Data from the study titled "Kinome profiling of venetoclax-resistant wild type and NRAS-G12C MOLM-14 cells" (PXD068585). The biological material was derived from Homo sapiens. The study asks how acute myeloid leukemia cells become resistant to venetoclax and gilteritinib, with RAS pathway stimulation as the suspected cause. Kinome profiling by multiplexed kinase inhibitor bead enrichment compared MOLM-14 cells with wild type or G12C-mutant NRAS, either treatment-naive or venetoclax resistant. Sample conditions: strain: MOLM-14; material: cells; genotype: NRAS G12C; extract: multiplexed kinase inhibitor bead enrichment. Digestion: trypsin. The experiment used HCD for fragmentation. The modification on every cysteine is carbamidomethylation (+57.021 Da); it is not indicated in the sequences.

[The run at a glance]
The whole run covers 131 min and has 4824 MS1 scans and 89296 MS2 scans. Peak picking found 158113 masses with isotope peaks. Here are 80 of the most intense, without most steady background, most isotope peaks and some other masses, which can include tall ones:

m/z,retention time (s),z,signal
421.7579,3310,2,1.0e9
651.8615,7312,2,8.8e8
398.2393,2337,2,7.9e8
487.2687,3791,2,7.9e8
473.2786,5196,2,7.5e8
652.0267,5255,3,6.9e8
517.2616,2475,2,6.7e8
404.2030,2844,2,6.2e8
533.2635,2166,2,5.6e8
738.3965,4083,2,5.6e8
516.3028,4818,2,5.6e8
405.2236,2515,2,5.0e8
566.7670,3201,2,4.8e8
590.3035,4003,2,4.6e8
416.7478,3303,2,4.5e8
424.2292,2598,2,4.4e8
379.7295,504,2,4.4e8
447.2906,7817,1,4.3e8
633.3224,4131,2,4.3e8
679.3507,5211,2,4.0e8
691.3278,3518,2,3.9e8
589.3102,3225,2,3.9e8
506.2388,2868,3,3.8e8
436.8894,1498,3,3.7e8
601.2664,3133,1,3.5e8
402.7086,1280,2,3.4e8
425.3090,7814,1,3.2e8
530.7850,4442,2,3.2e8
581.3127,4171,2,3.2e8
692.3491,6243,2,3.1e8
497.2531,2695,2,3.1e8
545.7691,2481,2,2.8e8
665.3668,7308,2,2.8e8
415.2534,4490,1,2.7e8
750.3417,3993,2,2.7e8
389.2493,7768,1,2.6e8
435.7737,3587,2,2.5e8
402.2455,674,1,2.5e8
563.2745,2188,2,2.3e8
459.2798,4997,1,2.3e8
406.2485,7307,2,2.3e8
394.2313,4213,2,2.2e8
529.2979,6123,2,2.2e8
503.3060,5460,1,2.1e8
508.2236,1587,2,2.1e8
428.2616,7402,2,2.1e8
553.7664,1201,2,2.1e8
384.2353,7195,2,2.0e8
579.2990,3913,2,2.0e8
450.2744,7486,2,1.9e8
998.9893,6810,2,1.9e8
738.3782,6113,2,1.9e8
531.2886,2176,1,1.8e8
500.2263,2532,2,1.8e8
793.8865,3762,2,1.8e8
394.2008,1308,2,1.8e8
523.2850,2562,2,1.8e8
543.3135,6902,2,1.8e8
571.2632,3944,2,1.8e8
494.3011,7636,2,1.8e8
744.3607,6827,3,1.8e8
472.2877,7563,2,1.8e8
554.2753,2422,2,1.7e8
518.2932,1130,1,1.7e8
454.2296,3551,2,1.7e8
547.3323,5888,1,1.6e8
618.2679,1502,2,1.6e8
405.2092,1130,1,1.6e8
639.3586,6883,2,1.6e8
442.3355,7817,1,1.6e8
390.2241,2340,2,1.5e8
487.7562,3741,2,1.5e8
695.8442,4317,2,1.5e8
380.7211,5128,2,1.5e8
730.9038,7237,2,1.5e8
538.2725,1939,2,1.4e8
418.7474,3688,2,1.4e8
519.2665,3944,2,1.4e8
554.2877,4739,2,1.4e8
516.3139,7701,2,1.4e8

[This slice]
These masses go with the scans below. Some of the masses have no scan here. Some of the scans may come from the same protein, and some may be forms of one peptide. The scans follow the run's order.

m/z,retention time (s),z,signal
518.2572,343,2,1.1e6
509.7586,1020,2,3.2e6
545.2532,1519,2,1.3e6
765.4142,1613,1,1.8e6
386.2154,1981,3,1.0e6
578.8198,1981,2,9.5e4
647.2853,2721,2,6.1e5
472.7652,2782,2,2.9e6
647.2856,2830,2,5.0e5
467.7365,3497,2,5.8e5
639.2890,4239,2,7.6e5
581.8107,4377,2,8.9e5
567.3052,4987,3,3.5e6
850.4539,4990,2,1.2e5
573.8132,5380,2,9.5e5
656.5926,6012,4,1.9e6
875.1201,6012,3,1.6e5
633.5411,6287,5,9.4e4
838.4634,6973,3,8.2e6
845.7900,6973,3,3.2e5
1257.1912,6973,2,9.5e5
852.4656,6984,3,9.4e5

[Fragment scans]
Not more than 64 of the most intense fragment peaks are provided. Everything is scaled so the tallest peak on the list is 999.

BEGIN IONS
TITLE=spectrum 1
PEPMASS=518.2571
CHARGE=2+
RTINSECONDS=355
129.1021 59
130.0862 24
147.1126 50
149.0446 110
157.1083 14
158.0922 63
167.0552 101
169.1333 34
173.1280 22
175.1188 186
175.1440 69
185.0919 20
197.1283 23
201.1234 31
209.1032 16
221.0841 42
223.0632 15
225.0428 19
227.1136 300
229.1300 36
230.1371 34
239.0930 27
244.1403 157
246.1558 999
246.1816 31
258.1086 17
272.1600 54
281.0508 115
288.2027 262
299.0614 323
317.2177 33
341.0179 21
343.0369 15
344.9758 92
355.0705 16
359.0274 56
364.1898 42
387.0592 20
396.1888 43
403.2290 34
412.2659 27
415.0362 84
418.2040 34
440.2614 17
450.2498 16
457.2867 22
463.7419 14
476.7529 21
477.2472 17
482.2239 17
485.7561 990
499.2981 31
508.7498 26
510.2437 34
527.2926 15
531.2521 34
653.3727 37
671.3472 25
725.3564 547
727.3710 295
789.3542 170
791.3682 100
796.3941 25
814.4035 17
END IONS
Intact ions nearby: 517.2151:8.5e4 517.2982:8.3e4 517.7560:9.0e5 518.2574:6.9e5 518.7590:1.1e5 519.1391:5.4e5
Candidate sequences:
- SRPVSM[Oxidation]DAR isolated at M+1 | almost certain, 99%
From: Serine/threonine-protein kinase 10 (STK10, O94804)
Ions assigned: 157.1083 -> y1-H2O, 158.0922 -> y1-NH3, 175.1188 -> y1, 227.1136 -> b2-NH3, 229.1300 -> y2-NH3, 244.1403 -> b2, 246.1558 -> y2, 364.1898 -> y7-CH4SO^2+, 396.1888 -> y7^2+, 412.2659 -> a4, 440.2614 -> b4, 485.7561 -> parent-CH4SO^2+, 499.2981 -> a5, 508.7498 -> parent-H2O^2+, 527.2926 -> b5, 531.2521 -> y5-CH4SO, 725.3564 -> b7-CH4SO, 727.3710 -> y7-CH4SO, 789.3542 -> b7, 791.3682 -> y7, 796.3941 -> b8-CH4SO

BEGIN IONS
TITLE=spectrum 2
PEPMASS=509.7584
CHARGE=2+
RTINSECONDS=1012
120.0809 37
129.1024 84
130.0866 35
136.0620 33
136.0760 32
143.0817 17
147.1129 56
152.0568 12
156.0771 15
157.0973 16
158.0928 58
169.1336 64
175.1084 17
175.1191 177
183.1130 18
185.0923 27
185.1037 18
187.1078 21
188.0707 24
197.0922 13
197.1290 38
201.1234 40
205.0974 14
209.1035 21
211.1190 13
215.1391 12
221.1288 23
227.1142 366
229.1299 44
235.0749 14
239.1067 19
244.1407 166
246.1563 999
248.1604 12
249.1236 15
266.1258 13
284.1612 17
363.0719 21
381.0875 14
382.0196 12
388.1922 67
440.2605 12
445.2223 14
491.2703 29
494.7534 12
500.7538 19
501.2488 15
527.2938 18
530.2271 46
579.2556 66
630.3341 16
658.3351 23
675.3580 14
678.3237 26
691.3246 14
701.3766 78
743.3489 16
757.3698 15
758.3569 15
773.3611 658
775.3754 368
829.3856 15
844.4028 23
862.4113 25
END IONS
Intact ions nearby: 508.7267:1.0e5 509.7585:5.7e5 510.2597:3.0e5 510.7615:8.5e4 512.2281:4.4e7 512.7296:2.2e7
Candidate sequences:
- SRPVSMDAR | almost certain, 99%
From: Serine/threonine-protein kinase 10 (STK10, O94804)
Ions assigned: 158.0928 -> y1-NH3, 169.1336 -> int. PV-CO, 175.1191 -> y1, 187.1078 -> int. VS, 197.1290 -> int. PV, 227.1142 -> b2-NH3, 229.1299 -> y2-NH3, 244.1407 -> b2, 246.1563 -> y2, 284.1612 -> int. PVS, 388.1922 -> y7^2+, 440.2605 -> b4, 500.7538 -> parent-H2O^2+, 501.2488 -> parent-NH3^2+, 527.2938 -> b5, 530.2271 -> int. PVSMD, 579.2556 -> y5, 658.3351 -> b6, 678.3237 -> y6, 757.3698 -> y7-H2O, 758.3569 -> y7-NH3, 773.3611 -> b7, 775.3754 -> y7, 844.4028 -> b8

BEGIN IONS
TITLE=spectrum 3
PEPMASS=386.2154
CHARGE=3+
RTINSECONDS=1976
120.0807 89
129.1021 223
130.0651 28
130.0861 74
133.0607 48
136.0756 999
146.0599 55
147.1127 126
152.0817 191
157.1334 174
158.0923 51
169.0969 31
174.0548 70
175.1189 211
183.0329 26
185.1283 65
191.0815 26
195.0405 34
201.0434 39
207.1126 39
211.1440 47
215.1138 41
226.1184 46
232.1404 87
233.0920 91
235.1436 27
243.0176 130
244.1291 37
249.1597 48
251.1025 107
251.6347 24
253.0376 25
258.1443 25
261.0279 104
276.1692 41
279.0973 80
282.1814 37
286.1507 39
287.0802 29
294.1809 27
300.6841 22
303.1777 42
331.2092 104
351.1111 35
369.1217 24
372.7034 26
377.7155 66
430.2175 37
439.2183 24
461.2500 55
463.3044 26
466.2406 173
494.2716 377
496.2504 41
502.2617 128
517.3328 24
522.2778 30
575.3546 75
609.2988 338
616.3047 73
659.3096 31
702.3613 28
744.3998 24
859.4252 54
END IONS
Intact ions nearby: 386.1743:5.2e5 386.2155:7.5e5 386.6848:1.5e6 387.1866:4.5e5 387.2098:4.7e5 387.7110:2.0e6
Candidate sequences:
- IALDKNPETR | almost certain, 99%
From: Serine/threonine-protein kinase 10 (STK10, O94804)
Ions assigned: 157.1334 -> a2, 158.0923 -> y1-NH3, 175.1189 -> y1, 185.1283 -> b2, 251.6347 -> y4^2+, 276.1692 -> y2, 372.7034 -> y6^2+, 430.2175 -> y7^2+, 502.2617 -> y4, 522.2778 -> y9^2+, 616.3047 -> y5, 744.3998 -> y6, 859.4252 -> y7

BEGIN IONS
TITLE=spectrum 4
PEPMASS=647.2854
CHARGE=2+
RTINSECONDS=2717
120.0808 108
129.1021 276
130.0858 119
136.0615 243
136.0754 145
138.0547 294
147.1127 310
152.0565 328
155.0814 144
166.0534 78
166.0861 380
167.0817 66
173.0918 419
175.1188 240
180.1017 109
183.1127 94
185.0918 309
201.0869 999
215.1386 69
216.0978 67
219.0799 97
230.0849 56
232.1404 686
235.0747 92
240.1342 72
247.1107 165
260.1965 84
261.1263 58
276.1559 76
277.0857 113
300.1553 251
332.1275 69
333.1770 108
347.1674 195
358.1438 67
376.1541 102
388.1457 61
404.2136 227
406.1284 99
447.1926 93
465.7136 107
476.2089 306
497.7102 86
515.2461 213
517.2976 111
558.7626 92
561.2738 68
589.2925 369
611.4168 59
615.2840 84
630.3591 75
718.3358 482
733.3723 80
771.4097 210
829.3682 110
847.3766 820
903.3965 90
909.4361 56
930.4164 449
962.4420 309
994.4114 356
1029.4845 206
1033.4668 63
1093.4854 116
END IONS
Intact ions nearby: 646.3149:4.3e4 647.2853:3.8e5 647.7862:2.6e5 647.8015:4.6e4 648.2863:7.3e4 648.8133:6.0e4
Candidate sequences:
- AEVM[Oxidation]EEIEDGR | almost certain, 99%
From: Serine/threonine-protein kinase 10 (STK10, O94804)
Ions assigned: 173.0918 -> a2, 175.1188 -> y1, 201.0869 -> b2, 232.1404 -> y2, 247.1107 -> int. VM[Oxidation], 277.0857 -> int. M[Oxidation]E, 300.1553 -> b3, 347.1674 -> y3, 358.1438 -> int. EVM[Oxidation]-H2O, 376.1541 -> int. EVM[Oxidation], 406.1284 -> int. M[Oxidation]EE, 447.1926 -> b4, 465.7136 -> y8-CH4SO^2+, 476.2089 -> y4, 497.7102 -> y8^2+, 589.2925 -> y5, 615.2840 -> parent-CH4SO^2+, 718.3358 -> y6, 829.3682 -> y7-H2O, 847.3766 -> y7, 930.4164 -> y8-CH4SO, 994.4114 -> y8, 1029.4845 -> y9-CH4SO, 1093.4854 -> y9

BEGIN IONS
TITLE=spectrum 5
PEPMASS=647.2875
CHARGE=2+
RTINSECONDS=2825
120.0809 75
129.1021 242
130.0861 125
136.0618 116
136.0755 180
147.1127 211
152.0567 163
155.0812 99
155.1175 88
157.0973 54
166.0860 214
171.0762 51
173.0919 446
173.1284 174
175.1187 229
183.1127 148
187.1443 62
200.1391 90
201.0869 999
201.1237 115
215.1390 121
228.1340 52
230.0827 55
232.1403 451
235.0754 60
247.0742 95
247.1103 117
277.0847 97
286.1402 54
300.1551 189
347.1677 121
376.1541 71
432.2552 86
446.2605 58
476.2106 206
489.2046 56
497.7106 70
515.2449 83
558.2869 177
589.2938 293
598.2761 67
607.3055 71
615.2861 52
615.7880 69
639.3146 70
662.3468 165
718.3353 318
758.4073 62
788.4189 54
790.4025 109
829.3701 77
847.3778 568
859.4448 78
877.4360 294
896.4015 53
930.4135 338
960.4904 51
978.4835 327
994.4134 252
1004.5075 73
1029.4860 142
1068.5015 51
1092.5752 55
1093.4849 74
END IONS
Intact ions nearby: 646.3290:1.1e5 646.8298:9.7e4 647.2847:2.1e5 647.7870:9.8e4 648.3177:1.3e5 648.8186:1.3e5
The same precursor as scan 4, but 2 min later. Recurring here: scan 4's y3, y4, y5, y6, y7, y8, y8^2+ and y9.
Candidate sequences:
- AEVM[Oxidation]EEIEDGR | almost certain, 99%
From: Serine/threonine-protein kinase 10 (STK10, O94804)
Ions assigned: 173.0919 -> a2, 175.1187 -> y1, 201.0869 -> b2, 232.1403 -> y2, 247.1103 -> int. VM[Oxidation], 277.0847 -> int. M[Oxidation]E, 300.1551 -> b3, 347.1677 -> y3, 376.1541 -> int. EVM[Oxidation], 476.2106 -> y4, 497.7106 -> y8^2+, 589.2938 -> y5, 615.2861 -> parent-CH4SO^2+, 615.7880 -> parent-CH4SO^2+ isotope, 718.3353 -> y6, 829.3701 -> y7-H2O, 847.3778 -> y7, 930.4135 -> y8-CH4SO, 994.4134 -> y8, 1029.4860 -> y9-CH4SO, 1093.4849 -> y9

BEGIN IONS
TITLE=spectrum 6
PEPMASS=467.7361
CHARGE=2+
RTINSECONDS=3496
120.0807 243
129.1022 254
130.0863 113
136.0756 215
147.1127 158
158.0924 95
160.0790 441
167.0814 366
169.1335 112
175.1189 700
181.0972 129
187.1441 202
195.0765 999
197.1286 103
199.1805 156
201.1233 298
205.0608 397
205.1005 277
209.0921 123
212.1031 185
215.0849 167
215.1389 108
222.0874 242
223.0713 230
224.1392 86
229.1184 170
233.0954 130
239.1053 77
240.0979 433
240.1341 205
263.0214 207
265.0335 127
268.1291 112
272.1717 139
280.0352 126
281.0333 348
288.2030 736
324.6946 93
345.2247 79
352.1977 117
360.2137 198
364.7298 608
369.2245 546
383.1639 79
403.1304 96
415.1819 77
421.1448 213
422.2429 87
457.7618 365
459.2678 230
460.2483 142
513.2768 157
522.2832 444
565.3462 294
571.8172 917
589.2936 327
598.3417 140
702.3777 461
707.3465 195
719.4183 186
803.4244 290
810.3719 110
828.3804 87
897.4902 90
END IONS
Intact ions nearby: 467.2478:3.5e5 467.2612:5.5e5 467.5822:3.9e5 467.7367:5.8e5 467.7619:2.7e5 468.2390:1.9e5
Candidate sequences:
- MTLEGDIR | almost certain, 99%
From: Serine/threonine-protein kinase 10 (STK10, O94804)
Ions assigned: 158.0924 -> y1-NH3, 175.1189 -> y1, 205.1005 -> a2, 215.0849 -> b2-H2O, 233.0954 -> b2, 288.2030 -> y2, 415.1819 -> int. LEGD, 460.2483 -> y4, 589.2936 -> y5, 702.3777 -> y6, 803.4244 -> y7

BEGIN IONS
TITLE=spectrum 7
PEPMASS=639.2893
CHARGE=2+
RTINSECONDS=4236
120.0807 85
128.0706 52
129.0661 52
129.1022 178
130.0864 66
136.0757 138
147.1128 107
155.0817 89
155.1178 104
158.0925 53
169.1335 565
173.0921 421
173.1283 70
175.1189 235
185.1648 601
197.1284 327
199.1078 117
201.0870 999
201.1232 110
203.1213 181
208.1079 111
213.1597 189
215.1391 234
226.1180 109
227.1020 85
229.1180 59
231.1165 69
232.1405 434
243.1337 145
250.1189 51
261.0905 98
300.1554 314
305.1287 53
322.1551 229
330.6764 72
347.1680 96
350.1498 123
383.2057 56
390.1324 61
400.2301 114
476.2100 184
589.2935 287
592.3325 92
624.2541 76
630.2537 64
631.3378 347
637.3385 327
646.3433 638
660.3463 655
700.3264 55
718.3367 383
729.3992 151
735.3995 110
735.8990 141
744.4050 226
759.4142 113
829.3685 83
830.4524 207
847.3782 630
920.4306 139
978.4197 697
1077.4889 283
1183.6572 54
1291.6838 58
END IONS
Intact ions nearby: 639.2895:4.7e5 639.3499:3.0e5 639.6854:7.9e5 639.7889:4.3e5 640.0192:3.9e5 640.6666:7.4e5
Against scan 4, the neutral mass is about 15.99 Da lighter. The peaks in common include scan 4's b3, y1, y2, y3, y4, y5, y6 and y7. Moved by the same mass: scan 4's y8 to 978.4197, y9 to 1077.4889.
Candidate sequences:
- AEVMEEIEDGR | almost certain, 99%
From: Serine/threonine-protein kinase 10 (STK10, O94804)
Ions assigned: 158.0925 -> y1-NH3, 173.0921 -> a2, 175.1189 -> y1, 201.0870 -> b2, 232.1405 -> y2, 300.1554 -> b3, 347.1680 -> y3, 390.1324 -> int. MEE, 476.2100 -> y4, 589.2935 -> y5, 700.3264 -> y6-H2O, 718.3367 -> y6, 829.3685 -> y7-H2O, 847.3782 -> y7, 978.4197 -> y8, 1077.4889 -> y9

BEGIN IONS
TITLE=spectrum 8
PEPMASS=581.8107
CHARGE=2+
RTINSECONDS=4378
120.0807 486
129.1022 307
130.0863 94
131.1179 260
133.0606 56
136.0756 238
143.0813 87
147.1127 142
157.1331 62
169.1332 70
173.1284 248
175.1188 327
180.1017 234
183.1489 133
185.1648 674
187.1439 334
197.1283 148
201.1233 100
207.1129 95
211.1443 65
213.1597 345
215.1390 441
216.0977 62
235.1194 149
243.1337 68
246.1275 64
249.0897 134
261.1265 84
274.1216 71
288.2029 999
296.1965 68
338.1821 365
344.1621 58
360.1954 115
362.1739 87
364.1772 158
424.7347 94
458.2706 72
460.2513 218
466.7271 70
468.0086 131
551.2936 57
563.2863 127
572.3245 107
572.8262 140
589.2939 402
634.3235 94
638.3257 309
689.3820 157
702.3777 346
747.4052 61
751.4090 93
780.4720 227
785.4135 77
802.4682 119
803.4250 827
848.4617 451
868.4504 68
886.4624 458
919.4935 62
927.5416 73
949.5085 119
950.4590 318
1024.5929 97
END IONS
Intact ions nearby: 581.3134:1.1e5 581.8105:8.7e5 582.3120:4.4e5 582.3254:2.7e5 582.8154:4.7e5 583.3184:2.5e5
Relative to scan 6, the neutral mass is about 228.15 Da heavier. Shared peaks include scan 6's y1, y2, y4, y5, y6 and y7.
Candidate sequences:
- VLM[Oxidation]TLEGDIR | almost certain, 99%
From: Serine/threonine-protein kinase 10 (STK10, O94804)
Ions assigned: 175.1188 -> y1, 185.1648 -> a2, 213.1597 -> b2, 288.2029 -> y2, 296.1965 -> b3-CH4SO, 344.1621 -> int. LM[Oxidation]T-H2O, 360.1954 -> b3, 362.1739 -> int. LM[Oxidation]T, 460.2513 -> y4, 466.7271 -> y8-H2O^2+, 589.2939 -> y5, 702.3777 -> y6, 785.4135 -> y7-H2O, 803.4250 -> y7, 886.4624 -> y8-CH4SO, 950.4590 -> y8

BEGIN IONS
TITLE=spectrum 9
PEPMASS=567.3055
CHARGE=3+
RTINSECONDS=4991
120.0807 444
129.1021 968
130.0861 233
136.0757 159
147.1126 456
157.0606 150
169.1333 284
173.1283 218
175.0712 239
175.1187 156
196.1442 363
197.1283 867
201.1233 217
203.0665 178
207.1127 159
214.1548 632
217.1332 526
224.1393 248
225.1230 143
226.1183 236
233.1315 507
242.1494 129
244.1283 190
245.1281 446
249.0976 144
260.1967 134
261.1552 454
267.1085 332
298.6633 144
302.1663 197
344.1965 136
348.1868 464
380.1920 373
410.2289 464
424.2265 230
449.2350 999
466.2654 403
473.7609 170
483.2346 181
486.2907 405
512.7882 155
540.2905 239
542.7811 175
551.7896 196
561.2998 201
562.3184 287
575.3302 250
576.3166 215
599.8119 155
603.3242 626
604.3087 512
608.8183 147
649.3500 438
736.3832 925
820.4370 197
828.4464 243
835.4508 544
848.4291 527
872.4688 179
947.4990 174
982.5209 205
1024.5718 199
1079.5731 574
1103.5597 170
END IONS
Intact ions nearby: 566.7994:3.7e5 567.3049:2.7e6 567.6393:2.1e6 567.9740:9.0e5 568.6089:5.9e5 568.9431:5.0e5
Candidate sequences:
- QLLEHPFVSSITSNK | almost certain, 99%
From: Serine/threonine-protein kinase 10 (STK10, O94804)
Ions assigned: 120.0807 -> imm(F), 129.1021 -> y1-H2O, 130.0861 -> y1-NH3, 147.1126 -> y1, 157.0606 -> int. SS-H2O, 173.1283 -> int. SI-CO, 175.0712 -> int. SS, 201.1233 -> int. SI, 214.1548 -> a2, 217.1332 -> int. PF-CO, 224.1393 -> b2-H2O, 225.1230 -> y4^2+, 242.1494 -> b2, 244.1283 -> y2-NH3, 245.1281 -> int. PF, 249.0976 -> int. EH-H2O, 261.1552 -> y2, 267.1085 -> int. EH, 302.1663 -> b5-H2O^2+, 344.1965 -> int. PFV, 348.1868 -> y3, 380.1920 -> int. LEH, 424.2265 -> b7-H2O^2+, 449.2350 -> y4, 466.2654 -> b4-H2O, 473.7609 -> b8-H2O^2+, 540.2905 -> y10^2+, 561.2998 -> parent-H2O^3+, 562.3184 -> y5, 599.8119 -> y11-H2O^2+, 603.3242 -> b5-H2O, 604.3087 -> b5-NH3, 608.8183 -> y11^2+, 649.3500 -> y6, 736.3832 -> y7, 835.4508 -> y8, 848.4291 -> b7-NH3, 947.4990 -> b8-NH3, 982.5209 -> y9, 1079.5731 -> y10

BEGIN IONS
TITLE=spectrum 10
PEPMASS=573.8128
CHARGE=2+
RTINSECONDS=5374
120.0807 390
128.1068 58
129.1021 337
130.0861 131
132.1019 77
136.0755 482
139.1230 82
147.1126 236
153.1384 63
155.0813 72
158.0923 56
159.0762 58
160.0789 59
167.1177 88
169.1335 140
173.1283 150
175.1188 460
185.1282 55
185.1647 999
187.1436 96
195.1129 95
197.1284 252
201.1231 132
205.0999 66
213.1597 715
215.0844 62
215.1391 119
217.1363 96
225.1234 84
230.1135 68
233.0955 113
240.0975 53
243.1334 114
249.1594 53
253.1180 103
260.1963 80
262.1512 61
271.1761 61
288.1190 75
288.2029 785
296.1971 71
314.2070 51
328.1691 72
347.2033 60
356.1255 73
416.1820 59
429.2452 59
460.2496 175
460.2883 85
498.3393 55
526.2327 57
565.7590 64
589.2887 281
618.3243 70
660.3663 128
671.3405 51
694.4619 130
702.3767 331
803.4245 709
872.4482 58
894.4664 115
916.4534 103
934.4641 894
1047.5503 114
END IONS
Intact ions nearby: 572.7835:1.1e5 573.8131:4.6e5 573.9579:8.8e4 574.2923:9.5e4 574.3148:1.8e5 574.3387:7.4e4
Compared with scan 8, the neutral mass is about 16.00 Da lighter. Recurring here: that scan's b2, y1, y2, y4, y5, y6 and y7. Shifted by that mass: that scan's y8 to 934.4641.
Candidate sequences:
- VLMTLEGDIR | almost certain, 99%
From: Serine/threonine-protein kinase 10 (STK10, O94804)
Ions assigned: 158.0923 -> y1-NH3, 175.1188 -> y1, 185.1647 -> a2, 187.1436 -> int. TL-CO, 197.1284 -> int. TL-H2O, 205.0999 -> int. MT-CO, 213.1597 -> b2, 215.0844 -> int. MT-H2O, 215.1391 -> int. TL, 225.1234 -> int. LE-H2O, 233.0955 -> int. MT, 243.1334 -> int. LE, 271.1761 -> y2-NH3, 288.2029 -> y2, 460.2496 -> y4, 589.2887 -> y5, 702.3767 -> y6, 803.4245 -> y7, 916.4534 -> y8-H2O, 934.4641 -> y8, 1047.5503 -> y9

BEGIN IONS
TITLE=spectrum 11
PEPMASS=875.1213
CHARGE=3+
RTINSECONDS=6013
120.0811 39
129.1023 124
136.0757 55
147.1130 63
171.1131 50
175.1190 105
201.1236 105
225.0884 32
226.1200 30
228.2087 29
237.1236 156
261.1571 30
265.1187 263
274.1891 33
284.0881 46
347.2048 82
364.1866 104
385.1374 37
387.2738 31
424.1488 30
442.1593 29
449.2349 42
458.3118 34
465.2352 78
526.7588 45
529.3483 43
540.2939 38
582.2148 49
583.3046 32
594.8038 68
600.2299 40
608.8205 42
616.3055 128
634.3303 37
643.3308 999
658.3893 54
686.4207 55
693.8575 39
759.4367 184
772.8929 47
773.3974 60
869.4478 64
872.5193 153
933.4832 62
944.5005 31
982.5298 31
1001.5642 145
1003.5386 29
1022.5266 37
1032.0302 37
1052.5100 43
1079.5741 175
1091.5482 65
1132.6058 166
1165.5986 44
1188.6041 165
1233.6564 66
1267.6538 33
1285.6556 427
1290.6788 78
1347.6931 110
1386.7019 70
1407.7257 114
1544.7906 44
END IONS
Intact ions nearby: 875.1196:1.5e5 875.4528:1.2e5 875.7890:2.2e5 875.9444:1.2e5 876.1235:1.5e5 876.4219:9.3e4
Relative to scan 9, this peptide measures about 923.45 Da heavier. The peaks in common include that scan's y1, y2, y4, y9, y10, y10^2+ and y11^2+. Moved by the same mass: scan 9's b2 to 1165.5986 (b11 here).
Candidate sequences:
- NPETRPSAAQLLEHPFVSSITSNK | highly likely, 90%
From: Serine/threonine-protein kinase 10 (STK10, O94804)
Ions assigned: 120.0811 -> imm(F), 129.1023 -> y1-H2O, 147.1130 -> y1, 261.1571 -> y2, 449.2349 -> y4, 526.7588 -> b10^2+, 540.2939 -> y10^2+, 583.3046 -> b11^2+, 608.8205 -> y11^2+, 772.8929 -> b14^2+, 773.3974 -> b14^2+ isotope, 869.4478 -> parent-NH3^3+, 944.5005 -> b17^2+, 982.5298 -> y9, 1022.5266 -> b19-H2O^2+, 1052.5100 -> b10, 1079.5741 -> y10, 1165.5986 -> b11, 1407.7257 -> b13, 1544.7906 -> b14
Probable second peptide in the scan: TYVTPPGTGFLPGDTAR (2+, m/z 875.44): 175.1190 -> y1, 265.1187 -> b2, 347.2048 -> y3, 364.1866 -> b3, 465.2352 -> b4, 616.3055 -> y6, 933.4832 -> y9, 1091.5482 -> y11, 1188.6041 -> y12, 1285.6556 -> y13, 1386.7019 -> y14

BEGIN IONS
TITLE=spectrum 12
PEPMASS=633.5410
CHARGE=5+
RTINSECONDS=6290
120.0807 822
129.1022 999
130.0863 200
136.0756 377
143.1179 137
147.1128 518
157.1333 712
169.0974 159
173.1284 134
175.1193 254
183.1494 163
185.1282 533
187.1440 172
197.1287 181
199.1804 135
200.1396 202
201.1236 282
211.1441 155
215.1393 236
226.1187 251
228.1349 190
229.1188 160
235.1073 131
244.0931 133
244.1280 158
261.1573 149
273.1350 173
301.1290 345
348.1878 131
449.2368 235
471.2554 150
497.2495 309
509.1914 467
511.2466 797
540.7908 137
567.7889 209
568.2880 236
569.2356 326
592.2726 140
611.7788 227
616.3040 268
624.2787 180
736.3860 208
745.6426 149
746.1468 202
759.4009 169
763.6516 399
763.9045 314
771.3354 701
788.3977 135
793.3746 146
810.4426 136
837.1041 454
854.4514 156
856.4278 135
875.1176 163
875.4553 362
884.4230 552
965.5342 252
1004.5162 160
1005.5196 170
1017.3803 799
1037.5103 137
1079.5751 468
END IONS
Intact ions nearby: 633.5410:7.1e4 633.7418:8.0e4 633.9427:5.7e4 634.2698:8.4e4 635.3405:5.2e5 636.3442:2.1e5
Against scan 11, the neutral mass is about 540.33 Da heavier. Recurring here: scan 11's y1, y2, y4 and y10.
Candidate sequences:
- IALDKNPETRPSAAQLLEHPFVSSITSNK | highly likely, 90%
From: Serine/threonine-protein kinase 10 (STK10, O94804)
Ions assigned: 120.0807 -> imm(F), 129.1022 -> y1-H2O, 130.0863 -> y1-NH3, 147.1128 -> y1, 157.1333 -> a2, 185.1282 -> b2, 244.1280 -> y2-NH3, 261.1573 -> y2, 348.1878 -> y3, 449.2368 -> y4, 471.2554 -> int. LDKN, 736.3860 -> y7, 788.3977 -> b15-NH3^2+, 837.1041 -> y23^3+, 875.1176 -> y24^3+, 875.4553 -> y24^3+ isotope, 965.5342 -> b18-H2O^2+, 1004.5162 -> y19-H2O^2+, 1079.5751 -> y10

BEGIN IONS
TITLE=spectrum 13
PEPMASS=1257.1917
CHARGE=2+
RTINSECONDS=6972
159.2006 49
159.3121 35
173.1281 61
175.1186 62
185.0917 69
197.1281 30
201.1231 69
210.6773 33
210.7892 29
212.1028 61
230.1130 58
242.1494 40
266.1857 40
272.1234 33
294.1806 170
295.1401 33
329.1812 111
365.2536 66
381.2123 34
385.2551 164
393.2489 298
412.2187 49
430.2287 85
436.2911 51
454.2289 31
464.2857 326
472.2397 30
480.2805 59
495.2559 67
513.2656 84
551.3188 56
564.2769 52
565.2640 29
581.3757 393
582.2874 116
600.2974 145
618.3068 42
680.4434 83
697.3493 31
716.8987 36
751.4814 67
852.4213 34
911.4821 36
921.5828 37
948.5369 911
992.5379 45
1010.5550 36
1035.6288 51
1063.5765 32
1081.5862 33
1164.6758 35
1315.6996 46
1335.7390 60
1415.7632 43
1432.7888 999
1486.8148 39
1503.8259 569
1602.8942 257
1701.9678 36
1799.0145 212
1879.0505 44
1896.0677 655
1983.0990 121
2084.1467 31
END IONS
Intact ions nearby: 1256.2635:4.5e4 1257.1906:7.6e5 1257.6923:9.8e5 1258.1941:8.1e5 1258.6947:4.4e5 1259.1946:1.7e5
Candidate sequences:
- SLQTTSPPVVAPGNENGLAVPVPLR | almost certain, 99%
From: Serine/threonine-protein kinase 10 (STK10, O94804)
Ions assigned: 173.1281 -> a2, 175.1186 -> y1, 185.0917 -> int. SP, 197.1281 -> int. PV, 201.1231 -> b2, 212.1028 -> int. QT-H2O, 230.1130 -> int. QT, 242.1494 -> int. LQ, 294.1806 -> int. PPV, 329.1812 -> b3, 381.2123 -> int. SPPV, 385.2551 -> y3, 393.2489 -> int. PPVV, 412.2187 -> b4-H2O, 430.2287 -> b4, 464.2857 -> int. PPVVA, 513.2656 -> b5-H2O, 581.3757 -> y5, 600.2974 -> b6-H2O, 618.3068 -> b6, 680.4434 -> y6, 697.3493 -> b7-H2O, 716.8987 -> y14^2+, 751.4814 -> y7, 911.4821 -> b9, 921.5828 -> y9, 948.5369 -> y19^2+, 992.5379 -> b10-H2O, 1010.5550 -> b10, 1035.6288 -> y10, 1063.5765 -> b11-H2O, 1081.5862 -> b11, 1164.6758 -> y11, 1335.7390 -> y13, 1415.7632 -> y14-NH3, 1432.7888 -> y14, 1503.8259 -> y15, 1602.8942 -> y16, 1701.9678 -> y17, 1799.0145 -> y18, 1879.0505 -> y19-NH3, 1896.0677 -> y19, 1983.0990 -> y20, 2084.1467 -> y21

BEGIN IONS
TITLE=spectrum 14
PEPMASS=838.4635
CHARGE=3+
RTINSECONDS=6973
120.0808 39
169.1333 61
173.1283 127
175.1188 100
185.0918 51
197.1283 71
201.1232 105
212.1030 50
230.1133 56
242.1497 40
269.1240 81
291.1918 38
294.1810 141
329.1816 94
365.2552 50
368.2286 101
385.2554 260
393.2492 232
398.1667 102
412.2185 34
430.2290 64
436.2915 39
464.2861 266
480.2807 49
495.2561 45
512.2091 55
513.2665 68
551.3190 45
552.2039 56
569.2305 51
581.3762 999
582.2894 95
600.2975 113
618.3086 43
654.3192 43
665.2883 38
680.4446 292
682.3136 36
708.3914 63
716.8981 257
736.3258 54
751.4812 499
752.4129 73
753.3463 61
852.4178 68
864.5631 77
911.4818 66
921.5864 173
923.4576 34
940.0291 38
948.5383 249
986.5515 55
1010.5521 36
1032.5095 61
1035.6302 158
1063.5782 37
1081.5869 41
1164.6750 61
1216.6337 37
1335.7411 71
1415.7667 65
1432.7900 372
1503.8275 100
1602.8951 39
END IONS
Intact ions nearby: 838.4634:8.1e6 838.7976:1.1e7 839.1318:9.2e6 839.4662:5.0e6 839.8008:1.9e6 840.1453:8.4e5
The same neutral mass as scan 13, in a different charge state and at about the same time. The peaks in common include that scan's y10, y11, y13, y14, y14^2+, y15, y16 and y19^2+.
Candidate sequences:
- SLQTTSPPVVAPGNENGLAVPVPLR | almost certain, 99%
From: Serine/threonine-protein kinase 10 (STK10, O94804)
Ions assigned: 169.1333 -> int. PV-CO, 173.1283 -> a2, 175.1188 -> y1, 185.0918 -> int. SP, 197.1283 -> int. PV, 201.1232 -> b2, 212.1030 -> int. QT-H2O, 230.1133 -> int. QT, 242.1497 -> int. LQ, 269.1240 -> int. PGN, 291.1918 -> y5^2+, 294.1810 -> int. PPV, 329.1816 -> b3, 368.2286 -> y3-NH3, 385.2554 -> y3, 393.2492 -> int. PPVV, 398.1667 -> int. PGNE, 412.2185 -> b4-H2O, 430.2290 -> b4, 464.2861 -> int. PPVVA, 512.2091 -> int. PGNEN, 513.2665 -> b5-H2O, 569.2305 -> int. PGNENG, 581.3762 -> y5, 600.2975 -> b6-H2O, 618.3086 -> b6, 680.4446 -> y6, 708.3914 -> y14-NH3^2+, 716.8981 -> y14^2+, 751.4812 -> y7, 752.4129 -> y15^2+, 864.5631 -> y8, 911.4818 -> b9, 921.5864 -> y9, 940.0291 -> y19-NH3^2+, 948.5383 -> y19^2+, 1010.5521 -> b10, 1035.6302 -> y10, 1063.5782 -> b11-H2O, 1081.5869 -> b11, 1164.6750 -> y11, 1335.7411 -> y13, 1415.7667 -> y14-NH3, 1432.7900 -> y14, 1503.8275 -> y15, 1602.8951 -> y16

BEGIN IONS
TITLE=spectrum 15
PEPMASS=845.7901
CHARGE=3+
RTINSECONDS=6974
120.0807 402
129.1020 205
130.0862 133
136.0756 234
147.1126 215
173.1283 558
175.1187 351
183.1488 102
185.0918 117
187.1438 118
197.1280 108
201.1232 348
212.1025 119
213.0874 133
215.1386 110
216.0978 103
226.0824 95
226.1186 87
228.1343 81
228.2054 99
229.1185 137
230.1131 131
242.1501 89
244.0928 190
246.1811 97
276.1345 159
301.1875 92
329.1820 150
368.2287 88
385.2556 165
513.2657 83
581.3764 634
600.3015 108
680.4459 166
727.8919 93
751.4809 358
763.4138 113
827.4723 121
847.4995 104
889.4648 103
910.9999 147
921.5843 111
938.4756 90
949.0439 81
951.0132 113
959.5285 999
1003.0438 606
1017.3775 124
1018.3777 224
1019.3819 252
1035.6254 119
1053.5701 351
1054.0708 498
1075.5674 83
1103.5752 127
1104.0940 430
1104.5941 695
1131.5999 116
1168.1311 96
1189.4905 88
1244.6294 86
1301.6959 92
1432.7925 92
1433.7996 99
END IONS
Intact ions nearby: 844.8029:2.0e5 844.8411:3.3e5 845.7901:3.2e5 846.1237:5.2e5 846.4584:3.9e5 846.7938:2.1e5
Against scan 13, this peptide measures about 21.98 Da heavier. Shared peaks include scan 13's b3, y1, y3, y5, y6, y7, y9 and y10. Shifted by that mass, divided by the ion's charge: scan 13's y14^2+ to 727.8919, y19^2+ to 959.5285.
Candidate sequences:
- SLQTTSPPVVAPGNENGLAVPVPLR with a sodium ion in place of a proton (+21.982 Da); the site is not settled | highly likely, 90%
From: Serine/threonine-protein kinase 10 (STK10, O94804)
Ions assigned: 173.1283 -> a2, 175.1187 -> y1, 185.0918 -> int. SP, 197.1280 -> int. PV, 201.1232 -> b2, 212.1025 -> int. QT-H2O, 226.1186 -> int. APG, 230.1131 -> int. QT, 242.1501 -> int. LQ, 301.1875 -> a3, 329.1820 -> b3, 368.2287 -> y3-NH3, 385.2556 -> y3, 513.2657 -> b5-H2O, 581.3764 -> y5, 600.3015 -> b6-H2O, 680.4459 -> y6, 727.8919 -> y14^2+, 751.4809 -> y7, 763.4138 -> y15^2+, 910.9999 -> y18^2+, 921.5843 -> y9, 951.0132 -> y19-NH3^2+, 959.5285 -> y19^2+, 1003.0438 -> y20^2+, 1035.6254 -> y10, 1053.5701 -> y21^2+, 1054.0708 -> y21^2+ isotope, 1104.0940 -> y22^2+, 1104.5941 -> y22^2+ isotope, 1168.1311 -> y23^2+

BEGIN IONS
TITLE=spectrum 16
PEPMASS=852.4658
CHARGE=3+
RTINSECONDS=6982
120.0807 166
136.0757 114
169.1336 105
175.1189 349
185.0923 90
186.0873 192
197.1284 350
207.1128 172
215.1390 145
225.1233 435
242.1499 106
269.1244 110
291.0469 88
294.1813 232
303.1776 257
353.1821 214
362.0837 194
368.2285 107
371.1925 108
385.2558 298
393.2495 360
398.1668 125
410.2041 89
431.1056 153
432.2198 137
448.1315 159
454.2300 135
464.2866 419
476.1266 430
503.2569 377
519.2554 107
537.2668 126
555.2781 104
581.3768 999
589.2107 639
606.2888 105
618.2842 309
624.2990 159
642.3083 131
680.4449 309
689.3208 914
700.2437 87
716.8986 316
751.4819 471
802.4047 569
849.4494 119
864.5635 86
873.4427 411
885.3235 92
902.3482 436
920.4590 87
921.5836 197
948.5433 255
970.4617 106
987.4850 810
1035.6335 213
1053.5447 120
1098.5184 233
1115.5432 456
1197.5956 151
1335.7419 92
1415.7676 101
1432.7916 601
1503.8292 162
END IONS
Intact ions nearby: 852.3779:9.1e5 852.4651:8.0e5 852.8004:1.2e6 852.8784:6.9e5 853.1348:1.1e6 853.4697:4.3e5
Compared with scan 13, the neutral mass is about 42.01 Da heavier. Shared peaks include that scan's y7, y9, y10, y13, y14, y14^2+, y15 and y19^2+. Moved by the same mass: that scan's b3 to 371.1925.
Candidate sequences:
- [Acetyl]-SLQTTSPPVVAPGNENGLAVPVPLR | highly likely, 85%
- anything else | less likely, 15%
From: Serine/threonine-protein kinase 10 (STK10, O94804)
Ions assigned: 175.1189 -> y1, 215.1390 -> a2, 225.1233 -> b2-H2O, 242.1499 -> int. GLA, 269.1244 -> int. PGN, 294.1813 -> int. PPV, 353.1821 -> b3-H2O, 368.2285 -> y3-NH3, 371.1925 -> b3, 385.2558 -> y3, 393.2495 -> int. PPVV, 398.1668 -> int. PGNE, 454.2300 -> b4-H2O, 464.2866 -> int. PPVVA, 555.2781 -> b5-H2O, 581.3768 -> y5, 642.3083 -> b6-H2O, 680.4449 -> y6, 716.8986 -> y14^2+, 751.4819 -> y7, 864.5635 -> y8, 921.5836 -> y9, 948.5433 -> y19^2+, 1035.6335 -> y10, 1335.7419 -> y13, 1415.7676 -> y14-NH3, 1432.7916 -> y14, 1503.8292 -> y15

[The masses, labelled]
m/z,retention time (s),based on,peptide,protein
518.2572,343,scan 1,SRPVSM[Oxidation]DAR isolated at M+1,STK10
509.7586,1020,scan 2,SRPVSMDAR,STK10
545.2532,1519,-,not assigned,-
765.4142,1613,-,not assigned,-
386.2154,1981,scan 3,IALDKNPETR,STK10
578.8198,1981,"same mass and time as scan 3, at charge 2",IALDKNPETR,STK10
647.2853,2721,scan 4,AEVM[Oxidation]EEIEDGR,STK10
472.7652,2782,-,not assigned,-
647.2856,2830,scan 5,AEVM[Oxidation]EEIEDGR,STK10
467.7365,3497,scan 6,MTLEGDIR,STK10
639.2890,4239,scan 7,AEVMEEIEDGR,STK10
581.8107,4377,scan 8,VLM[Oxidation]TLEGDIR,STK10
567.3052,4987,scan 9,QLLEHPFVSSITSNK,STK10
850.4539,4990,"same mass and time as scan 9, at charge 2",QLLEHPFVSSITSNK,STK10
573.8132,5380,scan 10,VLMTLEGDIR,STK10
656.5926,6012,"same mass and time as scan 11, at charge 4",NPETRPSAAQLLEHPFVSSITSNK,STK10
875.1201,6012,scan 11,NPETRPSAAQLLEHPFVSSITSNK,STK10
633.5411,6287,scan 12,IALDKNPETRPSAAQLLEHPFVSSITSNK,STK10
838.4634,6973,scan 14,SLQTTSPPVVAPGNENGLAVPVPLR,STK10
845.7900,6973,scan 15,"SLQTTSPPVVAPGNENGLAVPVPLR plus a sodium ion in place of a proton (+21.982 Da), site not determined",STK10
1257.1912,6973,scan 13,SLQTTSPPVVAPGNENGLAVPVPLR,STK10
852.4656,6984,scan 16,[Acetyl]-SLQTTSPPVVAPGNENGLAVPVPLR,STK10

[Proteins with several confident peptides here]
- Scans 1, 2, 3, 4, 5, 6, 7, 8, 9, 10, 11, 12, 13, 14, 15 and 16: 9 peptides of Serine/threonine-protein kinase 10 (STK10, O94804). These scans cover residues 163-172, 273-301, 312-322, 387-411 and 413-421 of its 968 residues.